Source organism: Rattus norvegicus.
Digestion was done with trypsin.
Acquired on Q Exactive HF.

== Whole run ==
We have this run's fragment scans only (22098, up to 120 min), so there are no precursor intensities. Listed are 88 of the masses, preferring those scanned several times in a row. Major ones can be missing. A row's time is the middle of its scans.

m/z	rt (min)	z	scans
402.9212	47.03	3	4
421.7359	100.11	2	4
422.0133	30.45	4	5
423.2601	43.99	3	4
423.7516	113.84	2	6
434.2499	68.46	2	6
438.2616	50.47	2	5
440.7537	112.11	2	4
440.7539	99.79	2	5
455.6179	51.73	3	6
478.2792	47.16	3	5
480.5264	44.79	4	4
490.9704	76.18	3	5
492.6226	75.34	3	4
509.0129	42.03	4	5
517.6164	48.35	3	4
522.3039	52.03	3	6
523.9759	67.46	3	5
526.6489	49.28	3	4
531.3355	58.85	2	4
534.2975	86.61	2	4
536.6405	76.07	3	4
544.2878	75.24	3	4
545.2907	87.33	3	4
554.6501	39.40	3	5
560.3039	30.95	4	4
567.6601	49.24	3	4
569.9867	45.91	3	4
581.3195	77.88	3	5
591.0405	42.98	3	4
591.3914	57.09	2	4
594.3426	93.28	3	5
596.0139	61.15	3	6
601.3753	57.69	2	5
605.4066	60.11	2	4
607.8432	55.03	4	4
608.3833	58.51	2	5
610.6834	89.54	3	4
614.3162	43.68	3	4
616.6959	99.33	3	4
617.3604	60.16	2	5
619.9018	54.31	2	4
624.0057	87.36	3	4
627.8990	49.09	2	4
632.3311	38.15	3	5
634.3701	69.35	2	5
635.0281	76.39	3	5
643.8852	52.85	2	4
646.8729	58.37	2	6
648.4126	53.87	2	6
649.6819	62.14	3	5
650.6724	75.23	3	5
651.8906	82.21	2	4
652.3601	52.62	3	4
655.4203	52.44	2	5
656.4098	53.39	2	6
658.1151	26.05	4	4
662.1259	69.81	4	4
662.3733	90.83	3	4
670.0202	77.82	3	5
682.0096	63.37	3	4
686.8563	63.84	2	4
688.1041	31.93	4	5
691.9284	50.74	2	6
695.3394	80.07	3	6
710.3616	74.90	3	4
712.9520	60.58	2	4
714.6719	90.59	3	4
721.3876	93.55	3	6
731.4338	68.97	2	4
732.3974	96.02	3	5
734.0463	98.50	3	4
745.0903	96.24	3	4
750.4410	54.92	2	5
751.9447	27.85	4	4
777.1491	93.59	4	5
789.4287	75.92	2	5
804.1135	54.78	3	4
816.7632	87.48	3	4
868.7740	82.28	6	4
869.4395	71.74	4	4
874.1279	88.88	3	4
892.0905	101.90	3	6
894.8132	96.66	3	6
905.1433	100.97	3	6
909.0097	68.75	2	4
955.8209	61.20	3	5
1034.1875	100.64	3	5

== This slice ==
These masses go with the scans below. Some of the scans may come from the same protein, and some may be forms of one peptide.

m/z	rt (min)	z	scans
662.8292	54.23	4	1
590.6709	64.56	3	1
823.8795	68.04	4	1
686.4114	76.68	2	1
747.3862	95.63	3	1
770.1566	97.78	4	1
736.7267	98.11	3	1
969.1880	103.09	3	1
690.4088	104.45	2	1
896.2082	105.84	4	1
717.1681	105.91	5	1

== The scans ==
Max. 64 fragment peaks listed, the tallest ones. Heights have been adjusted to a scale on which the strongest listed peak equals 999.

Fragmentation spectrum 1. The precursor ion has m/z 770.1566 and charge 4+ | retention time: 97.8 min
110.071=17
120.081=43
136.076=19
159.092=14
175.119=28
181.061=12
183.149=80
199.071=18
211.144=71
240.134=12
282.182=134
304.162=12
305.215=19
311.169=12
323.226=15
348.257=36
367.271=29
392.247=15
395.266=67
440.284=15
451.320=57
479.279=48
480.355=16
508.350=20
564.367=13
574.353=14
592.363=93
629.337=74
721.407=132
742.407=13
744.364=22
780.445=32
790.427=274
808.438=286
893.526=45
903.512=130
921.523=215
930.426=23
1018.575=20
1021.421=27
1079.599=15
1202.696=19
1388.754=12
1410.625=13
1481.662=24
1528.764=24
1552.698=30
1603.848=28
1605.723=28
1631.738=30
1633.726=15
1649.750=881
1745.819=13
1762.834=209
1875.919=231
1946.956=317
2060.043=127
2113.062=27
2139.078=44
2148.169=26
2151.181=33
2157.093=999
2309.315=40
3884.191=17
Matched peaks: no assignments
Proposed sequence: no reliable match

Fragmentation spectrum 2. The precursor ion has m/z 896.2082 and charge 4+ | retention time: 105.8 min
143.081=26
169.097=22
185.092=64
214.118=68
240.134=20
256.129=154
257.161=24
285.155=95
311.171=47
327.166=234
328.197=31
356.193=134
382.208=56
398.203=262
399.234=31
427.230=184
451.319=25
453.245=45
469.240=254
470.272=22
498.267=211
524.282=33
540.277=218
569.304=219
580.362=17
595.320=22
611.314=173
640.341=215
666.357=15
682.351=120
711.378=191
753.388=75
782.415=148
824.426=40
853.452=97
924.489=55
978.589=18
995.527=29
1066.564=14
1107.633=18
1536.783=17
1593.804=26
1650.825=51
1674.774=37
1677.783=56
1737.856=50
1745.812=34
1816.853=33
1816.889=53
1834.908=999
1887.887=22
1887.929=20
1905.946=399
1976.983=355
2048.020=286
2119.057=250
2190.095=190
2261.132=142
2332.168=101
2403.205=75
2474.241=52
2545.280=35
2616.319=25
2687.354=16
Matched peaks:
* 143.081 = AA internal
* 169.097 = AP internal
* 185.092 = b2
* 214.118 = AAA internal
* 240.134 = AAP internal
* 256.129 = b3
* 285.155 = AAAA internal
* 311.171 = AAAP internal
* 327.166 = b4
* 398.203 = b5
* 399.234 = ERL internal
* 451.319 = y1
* 469.240 = b6
* 540.277 = b7
* 580.362 = y2
* 611.314 = b8
* 682.351 = b9
* 753.388 = b10
* 824.426 = b11
* 978.589 = y5
* 1107.633 = y6
* 1536.783 = y11
* 1593.804 = y12
* 1650.825 = y13
* 1737.856 = y14
* 1816.889 = y15-H2O
* 1834.908 = y15
* 1887.929 = y16-H2O
* 1905.946 = y16
* 1976.983 = y17
* 2048.020 = y18
* 2119.057 = y19
* 2190.095 = y20
* 2261.132 = y21
* 2332.168 = y22
* 2403.205 = y23
* 2474.241 = y24
* 2545.280 = y25
* 2616.319 = y26
* 2687.354 = y27
Proposed sequence: (+42.01)-AAAAAAAAAAAAAAAAAAAAAAAAPSGGGGGEEERLEEK(+304.21) 99%
From: Isoform B of Methyl-CpG-binding protein 2 (Mecp2, Q00566-2)

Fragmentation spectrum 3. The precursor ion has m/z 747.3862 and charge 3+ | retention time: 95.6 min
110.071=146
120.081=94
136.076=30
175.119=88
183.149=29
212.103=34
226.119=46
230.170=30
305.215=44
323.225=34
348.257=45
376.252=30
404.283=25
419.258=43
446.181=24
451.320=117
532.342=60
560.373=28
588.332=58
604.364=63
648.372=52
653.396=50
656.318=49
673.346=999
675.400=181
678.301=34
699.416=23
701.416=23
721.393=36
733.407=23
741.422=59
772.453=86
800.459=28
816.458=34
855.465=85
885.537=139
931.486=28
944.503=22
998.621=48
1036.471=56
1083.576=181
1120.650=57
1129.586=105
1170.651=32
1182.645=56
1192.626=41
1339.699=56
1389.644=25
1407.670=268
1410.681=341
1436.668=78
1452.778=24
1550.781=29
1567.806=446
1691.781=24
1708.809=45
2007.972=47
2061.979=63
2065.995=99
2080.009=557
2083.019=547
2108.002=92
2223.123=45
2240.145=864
Matched peaks:
* 120.081 = F immonium
* 175.119 = y1
* 305.215 = cleaved tag
* 419.258 = b1
* 446.181 = y3-NH3
* 532.342 = b2
* 656.318 = y5-NH3
* 673.346 = y5
* 800.459 = b5
* 1192.626 = b8
* 1339.699 = b9
* 1452.778 = b10
* 1550.781 = b11-NH3
* 1567.806 = b11
* 1691.781 = y14-NH3
* 1708.809 = y14
* 2240.145 = precursor
Proposed sequence: (+304.21)-NIPNGLQEFLDPLC(+57.02)QR, carrying a sodium ion in place of a proton (+21.982 Da) at an undetermined site 90%
From: Afadin (Afdn, O35889)

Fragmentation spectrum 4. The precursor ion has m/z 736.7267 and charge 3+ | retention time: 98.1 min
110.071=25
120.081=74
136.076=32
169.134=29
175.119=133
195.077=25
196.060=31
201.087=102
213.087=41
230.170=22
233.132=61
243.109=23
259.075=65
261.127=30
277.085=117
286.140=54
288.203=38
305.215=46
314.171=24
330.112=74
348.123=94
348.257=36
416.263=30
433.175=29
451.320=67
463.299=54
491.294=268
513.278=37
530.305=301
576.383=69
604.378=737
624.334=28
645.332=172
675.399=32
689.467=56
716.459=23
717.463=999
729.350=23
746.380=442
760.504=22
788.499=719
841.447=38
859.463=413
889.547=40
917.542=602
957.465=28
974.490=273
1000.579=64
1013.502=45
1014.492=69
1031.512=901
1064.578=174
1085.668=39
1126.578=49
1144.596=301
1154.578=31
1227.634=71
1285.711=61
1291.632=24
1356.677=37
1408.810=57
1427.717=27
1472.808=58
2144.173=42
Matched peaks:
* 175.119 = y1
* 201.087 = AE internal
* 233.132 = M(+15.99)L-CO internal
* 243.109 = NQ internal
* 259.075 = EM(+15.99)-H2O internal
* 261.127 = M(+15.99)L internal
* 277.085 = EM(+15.99) internal
* 286.140 = LGD internal
* 288.203 = y2
* 305.215 = cleaved tag
* 314.171 = LAE internal
* 330.112 = AEM(+15.99)-H2O internal
* 348.123 = AEM(+15.99) internal
* 416.263 = y3
* 433.175 = M(+15.99)LGD internal
* 463.299 = a1
* 491.294 = b1
* 513.278 = y4-NH3
* 530.305 = y4
* 576.383 = a2
* 604.378 = b2
* 645.332 = y5
* 689.467 = a3
* 717.463 = b3
* 729.350 = y6-NH3
* 746.380 = y6
* 760.504 = a4
* 788.499 = b4
* 841.447 = y7-H2O
* 859.463 = y7
* 889.547 = a5
* 917.542 = b5
* 957.465 = y8-NH3
* 974.490 = y8
* 1000.579 = b6-CH4SO
* 1013.502 = y9-H2O
* 1014.492 = y9-NH3
* 1031.512 = y9
* 1064.578 = b6
* 1126.578 = y10-H2O
* 1144.596 = y10
* 1227.634 = y11-CH4SO
* 1285.711 = b9-CH4SO
* 1291.632 = y11
* 1356.677 = y12-CH4SO
* 1427.717 = y13-CH4SO
Proposed sequence: (+304.21)-WLLAEM(+15.99)LGDLTDNQLR 99%
From: Eukaryotic translation initiation factor 3 subunit K (Eif3k, A0A8I6AIB7)

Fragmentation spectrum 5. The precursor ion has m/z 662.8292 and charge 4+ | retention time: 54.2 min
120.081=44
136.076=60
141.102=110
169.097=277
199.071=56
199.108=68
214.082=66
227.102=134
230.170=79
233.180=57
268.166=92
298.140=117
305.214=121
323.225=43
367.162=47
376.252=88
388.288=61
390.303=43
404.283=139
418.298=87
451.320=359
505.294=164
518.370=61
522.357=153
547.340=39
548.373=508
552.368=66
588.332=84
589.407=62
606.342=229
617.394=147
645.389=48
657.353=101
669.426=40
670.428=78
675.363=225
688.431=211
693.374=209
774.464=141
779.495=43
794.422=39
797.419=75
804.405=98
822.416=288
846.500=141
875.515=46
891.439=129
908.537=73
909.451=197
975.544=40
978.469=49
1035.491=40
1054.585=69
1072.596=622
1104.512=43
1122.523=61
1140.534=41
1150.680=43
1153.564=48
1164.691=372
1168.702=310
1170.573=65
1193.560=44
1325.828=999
Matched peaks:
* 141.102 = AP-CO internal
* 169.097 = AP internal
* 199.108 = PE-CO internal
* 227.102 = PE internal
* 268.166 = PAV internal
* 298.140 = PEA internal
* 305.214 = cleaved tag
* 376.252 = b1
* 451.320 = y1
* 505.294 = b2
* 548.373 = y2
* 588.332 = b3-H2O
* 606.342 = b3
* 617.394 = y3-H3PO4
* 675.363 = b4-H2O
* 688.431 = y4-H3PO4
* 693.374 = b4
* 794.422 = a5
* 804.405 = b5-H2O
* 822.416 = b5
* 846.500 = y6-H3PO4
* 891.439 = b6-H2O
* 909.451 = b6
* 975.544 = y7-H3PO4
* 978.469 = y17^2
* 1035.491 = b8-H2O
* 1072.596 = y8-H3PO4
* 1122.523 = b9-H2O
* 1140.534 = b9
* 1170.573 = y8
* 1193.560 = b10-H2O
Proposed sequence: (+304.21)-AETSESSGSAPAVPEASAS(+79.97)PK(+304.21) 98%
From: Isoform B of Methyl-CpG-binding protein 2 (Mecp2, Q00566-2) (or a close relative)

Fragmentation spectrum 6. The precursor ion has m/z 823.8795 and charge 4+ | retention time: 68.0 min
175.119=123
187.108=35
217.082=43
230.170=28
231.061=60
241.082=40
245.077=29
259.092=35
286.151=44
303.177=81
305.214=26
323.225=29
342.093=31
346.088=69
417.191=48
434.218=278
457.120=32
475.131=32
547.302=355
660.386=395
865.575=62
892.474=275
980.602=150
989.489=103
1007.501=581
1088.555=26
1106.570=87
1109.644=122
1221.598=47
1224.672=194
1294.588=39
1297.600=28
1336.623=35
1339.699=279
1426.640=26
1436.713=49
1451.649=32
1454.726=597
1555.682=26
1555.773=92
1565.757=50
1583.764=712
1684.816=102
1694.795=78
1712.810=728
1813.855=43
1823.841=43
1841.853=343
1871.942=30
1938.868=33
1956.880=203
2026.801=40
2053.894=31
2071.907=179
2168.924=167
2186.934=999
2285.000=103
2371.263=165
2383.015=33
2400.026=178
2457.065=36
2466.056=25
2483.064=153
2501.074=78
Matched peaks:
* 175.119 = y1
* 217.082 = DT internal
* 231.061 = DD internal
* 241.082 = EE-H2O internal
* 245.077 = DE internal
* 259.092 = EE internal
* 286.151 = y2-NH3
* 303.177 = y2
* 305.214 = cleaved tag
* 346.088 = DDD internal
* 417.191 = y3-NH3
* 434.218 = y3
* 475.131 = DEDD internal
* 547.302 = y4
* 660.386 = y5
* 865.575 = b2
* 892.474 = y7
* 980.602 = b3
* 989.489 = y8-H2O
* 1007.501 = y8
* 1088.555 = y9-H2O
* 1106.570 = y9
* 1109.644 = b4
* 1221.598 = y10
* 1224.672 = b5
* 1336.623 = y11
* 1339.699 = b6
* 1436.713 = b7-H2O
* 1451.649 = y12
* 1454.726 = b7
* 1555.773 = a8
* 1565.757 = b8-H2O
* 1583.764 = b8
* 1684.816 = a9
* 1694.795 = b9-H2O
* 1712.810 = b9
* 1813.855 = a10
* 1823.841 = b10-H2O
* 1841.853 = b10
* 1938.868 = b11-H2O
* 1956.880 = b11
* 2053.894 = b12-H2O
* 2071.907 = b12
* 2168.924 = b13-H2O
* 2186.934 = b13
* 2383.015 = b15-H2O
Proposed sequence: (+304.21)-QK(+304.21)DEDDDEEEDDDVDTMLIMQR 99%
From: Afadin (Afdn, O35889)

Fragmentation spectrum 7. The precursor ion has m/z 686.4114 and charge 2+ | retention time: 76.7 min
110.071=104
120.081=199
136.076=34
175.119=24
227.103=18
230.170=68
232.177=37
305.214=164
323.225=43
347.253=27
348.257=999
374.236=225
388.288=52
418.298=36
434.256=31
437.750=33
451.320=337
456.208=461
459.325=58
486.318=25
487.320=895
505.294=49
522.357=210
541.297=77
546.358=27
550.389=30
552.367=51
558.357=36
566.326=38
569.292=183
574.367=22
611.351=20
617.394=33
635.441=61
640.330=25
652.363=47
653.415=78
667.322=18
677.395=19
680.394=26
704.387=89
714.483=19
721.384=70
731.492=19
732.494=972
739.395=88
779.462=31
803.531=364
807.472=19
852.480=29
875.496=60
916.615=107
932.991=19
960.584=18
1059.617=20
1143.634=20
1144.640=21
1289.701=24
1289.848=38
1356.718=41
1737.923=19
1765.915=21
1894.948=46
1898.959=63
Matched peaks:
* 305.214 = cleaved tag
* 451.320 = y1
* 456.208 = b1
* 541.297 = a2
* 569.292 = b2
* 640.330 = b3
* 714.483 = y4-H2O
* 732.494 = y4
* 803.531 = y5
* 916.615 = y6
Proposed sequence: (+304.21)-C(+47.98)LAALPK(+304.21) 90%
From: Supervillin (Svil, A0A8I6GFU3)

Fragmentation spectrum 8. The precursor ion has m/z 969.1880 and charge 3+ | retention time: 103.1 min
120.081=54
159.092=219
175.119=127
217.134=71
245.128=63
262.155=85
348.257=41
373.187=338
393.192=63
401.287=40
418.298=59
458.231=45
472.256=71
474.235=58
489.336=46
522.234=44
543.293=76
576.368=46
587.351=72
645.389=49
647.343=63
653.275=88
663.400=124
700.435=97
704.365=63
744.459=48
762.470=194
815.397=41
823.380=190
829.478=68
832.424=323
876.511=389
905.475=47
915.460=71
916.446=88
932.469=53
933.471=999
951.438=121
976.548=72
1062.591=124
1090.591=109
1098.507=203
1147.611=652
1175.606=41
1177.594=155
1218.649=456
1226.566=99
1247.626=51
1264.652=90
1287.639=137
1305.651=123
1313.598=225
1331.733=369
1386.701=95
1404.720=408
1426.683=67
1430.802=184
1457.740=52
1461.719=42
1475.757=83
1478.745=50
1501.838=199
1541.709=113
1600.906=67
Matched peaks:
* 120.081 = F immonium
* 175.119 = y1
* 217.134 = PF-CO internal
* 245.128 = PF internal
* 373.187 = PFQ internal
* 401.287 = y3
* 472.256 = PFQV internal
* 474.235 = QTPF internal
* 543.293 = PFQVA internal
* 587.351 = y5
* 647.343 = b3
* 700.435 = y6
* 704.365 = b4
* 815.397 = b5-NH3
* 829.478 = y7
* 832.424 = b5
* 905.475 = a6
* 915.460 = b6-H2O
* 916.446 = b6-NH3
* 933.471 = b6
* 976.548 = y8
* 1090.591 = y9
* 1147.611 = y10
* 1177.594 = b8
* 1218.649 = y11
* 1287.639 = b9-H2O
* 1305.651 = b9
* 1331.733 = y12
* 1386.701 = b10-H2O
* 1404.720 = b10
* 1430.802 = y13
* 1457.740 = b11-H2O
* 1475.757 = b11
* 1501.838 = y14
* 1600.906 = y15
Proposed sequence: (+304.21)-NNNGQTPFQVAVIAGNFELGELIR 99%
From: SH3 and multiple ankyrin repeat domains protein 1 (Shank1, Q9WV48)

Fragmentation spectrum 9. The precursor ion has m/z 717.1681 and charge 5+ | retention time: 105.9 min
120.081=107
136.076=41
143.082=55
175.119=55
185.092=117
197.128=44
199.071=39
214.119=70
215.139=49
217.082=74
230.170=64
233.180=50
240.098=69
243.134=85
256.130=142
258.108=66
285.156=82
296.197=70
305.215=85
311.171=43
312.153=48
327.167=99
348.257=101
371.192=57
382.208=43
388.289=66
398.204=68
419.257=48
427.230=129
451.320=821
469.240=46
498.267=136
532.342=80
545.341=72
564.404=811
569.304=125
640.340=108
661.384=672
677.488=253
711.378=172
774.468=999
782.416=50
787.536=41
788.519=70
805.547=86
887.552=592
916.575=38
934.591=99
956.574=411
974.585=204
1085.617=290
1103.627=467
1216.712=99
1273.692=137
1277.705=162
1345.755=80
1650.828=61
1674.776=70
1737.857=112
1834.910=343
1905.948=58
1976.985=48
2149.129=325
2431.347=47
Same neutral mass as scan 2, in a different charge state and at about the same time. Recurring here: scan 2's b5, b6, y1, y13, y14, y15, y16 and y17.
Matched peaks:
* 185.092 = b2
* 256.130 = b3
* 305.215 = cleaved tag
* 327.167 = b4
* 398.204 = b5
* 451.320 = y1
* 469.240 = b6
* 1650.828 = y13
* 1737.857 = y14
* 1834.910 = y15
* 1905.948 = y16
* 1976.985 = y17
Proposed sequence: (+42.01)-AAAAAAAAAAAAAAAAAAAAAAAAPSGGGGGEEERLEEK(+304.21) 90%
From: Isoform B of Methyl-CpG-binding protein 2 (Mecp2, Q00566-2)

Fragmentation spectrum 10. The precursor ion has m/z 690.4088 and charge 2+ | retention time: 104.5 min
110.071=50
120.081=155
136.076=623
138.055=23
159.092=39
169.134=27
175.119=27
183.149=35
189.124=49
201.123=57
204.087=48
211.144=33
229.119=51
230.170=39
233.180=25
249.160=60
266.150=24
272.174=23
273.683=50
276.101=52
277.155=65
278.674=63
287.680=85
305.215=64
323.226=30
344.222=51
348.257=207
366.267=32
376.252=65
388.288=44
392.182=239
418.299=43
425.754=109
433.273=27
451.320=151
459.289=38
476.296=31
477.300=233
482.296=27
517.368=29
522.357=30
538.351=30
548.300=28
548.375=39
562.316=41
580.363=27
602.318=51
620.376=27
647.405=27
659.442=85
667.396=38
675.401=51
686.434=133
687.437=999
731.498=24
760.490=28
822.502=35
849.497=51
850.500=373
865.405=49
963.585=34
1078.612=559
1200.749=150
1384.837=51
Matched peaks:
* 136.076 = Y immonium
* 183.149 = PI-CO internal
* 189.124 = y2
* 201.123 = LD-CO internal
* 211.144 = PI internal
* 229.119 = LD internal
* 249.160 = IY-CO internal
* 277.155 = IY internal
* 305.215 = cleaved tag
* 348.257 = a1
* 376.252 = b1
* 392.182 = YLD internal
* 459.289 = b2-H2O
* 477.300 = b2
* 602.318 = PIYLD internal
* 659.442 = a4
* 687.437 = b4
* 822.502 = a5
* 850.500 = b5
* 963.585 = b6
* 1078.612 = b7
Proposed sequence: (+304.21)-ATPIYLDILG 99%
From: NT-3 growth factor receptor (Ntrk3, Q03351)

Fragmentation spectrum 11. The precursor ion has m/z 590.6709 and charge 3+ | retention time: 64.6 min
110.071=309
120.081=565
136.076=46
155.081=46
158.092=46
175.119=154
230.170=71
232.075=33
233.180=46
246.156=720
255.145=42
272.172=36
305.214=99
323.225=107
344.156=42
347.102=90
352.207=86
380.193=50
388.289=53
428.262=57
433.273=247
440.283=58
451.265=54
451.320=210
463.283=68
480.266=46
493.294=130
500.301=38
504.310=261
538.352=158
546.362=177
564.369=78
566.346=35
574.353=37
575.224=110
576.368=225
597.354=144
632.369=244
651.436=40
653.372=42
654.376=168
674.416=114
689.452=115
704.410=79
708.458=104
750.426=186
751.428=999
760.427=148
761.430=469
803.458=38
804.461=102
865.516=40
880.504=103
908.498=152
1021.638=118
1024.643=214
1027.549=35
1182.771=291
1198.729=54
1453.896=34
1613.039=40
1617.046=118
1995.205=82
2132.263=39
Matched peaks:
* 120.081 = F immonium
* 158.092 = y1-NH3
* 175.119 = y1
* 255.145 = y2-NH3
* 272.172 = y2
* 305.214 = cleaved tag
* 380.193 = PGPAG internal
* 428.262 = y4
* 433.273 = b2
* 504.310 = b3
* 632.369 = b4
* 653.372 = y7
* 750.426 = y8
* 760.427 = b6
Proposed sequence: (+304.21)-GAAQAGFLPGPAGVPR 99%
From: Exocyst complex component 8 (Exoc8, O54924)
Looks chimeric with: (+304.21)-QLQEM(+15.99)LGLSK(+304.21), charge 3, m/z 591.01; its peaks: y1 451.320, y2 538.352, y3 651.436, b3 674.416, y4 708.458, b4 803.458

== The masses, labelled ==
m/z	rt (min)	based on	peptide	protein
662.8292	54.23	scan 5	(+304.21)-AETSESSGSAPAVPEASAS(+79.97)PK(+304.21)	Mecp2 (or a close relative)
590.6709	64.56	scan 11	(+304.21)-GAAQAGFLPGPAGVPR	Exoc8
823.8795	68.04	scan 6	(+304.21)-QK(+304.21)DEDDDEEEDDDVDTMLIMQR	Afdn
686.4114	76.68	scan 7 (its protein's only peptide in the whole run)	(+304.21)-C(+47.98)LAALPK(+304.21)	Svil (rests on one peptide)
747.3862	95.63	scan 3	(+304.21)-NIPNGLQEFLDPLC(+57.02)QR plus a sodium ion in place of a proton (+21.982 Da), site not determined	Afdn
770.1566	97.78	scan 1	not assigned	-
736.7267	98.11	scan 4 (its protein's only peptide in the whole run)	(+304.21)-WLLAEM(+15.99)LGDLTDNQLR	Eif3k (rests on one peptide)
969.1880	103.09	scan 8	(+304.21)-NNNGQTPFQVAVIAGNFELGELIR	Shank1
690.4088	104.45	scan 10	(+304.21)-ATPIYLDILG	Ntrk3
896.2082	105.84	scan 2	(+42.01)-AAAAAAAAAAAAAAAAAAAAAAAAPSGGGGGEEERLEEK(+304.21)	Mecp2
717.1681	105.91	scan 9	(+42.01)-AAAAAAAAAAAAAAAAAAAAAAAAPSGGGGGEEERLEEK(+304.21)	Mecp2

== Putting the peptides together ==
- Scans 2, 5 and 9: 2 peptides of Isoform B of Methyl-CpG-binding protein 2 (Mecp2, Q00566-2). These scans cover residues 2-40 and 90-110 of its 520 residues. 1 of the peptides could also come from a close relative.
- Scans 3 and 6: 2 peptides of Afadin (Afdn, O35889). These scans cover residues 954-969 and 1580-1601 of its 1829 residues.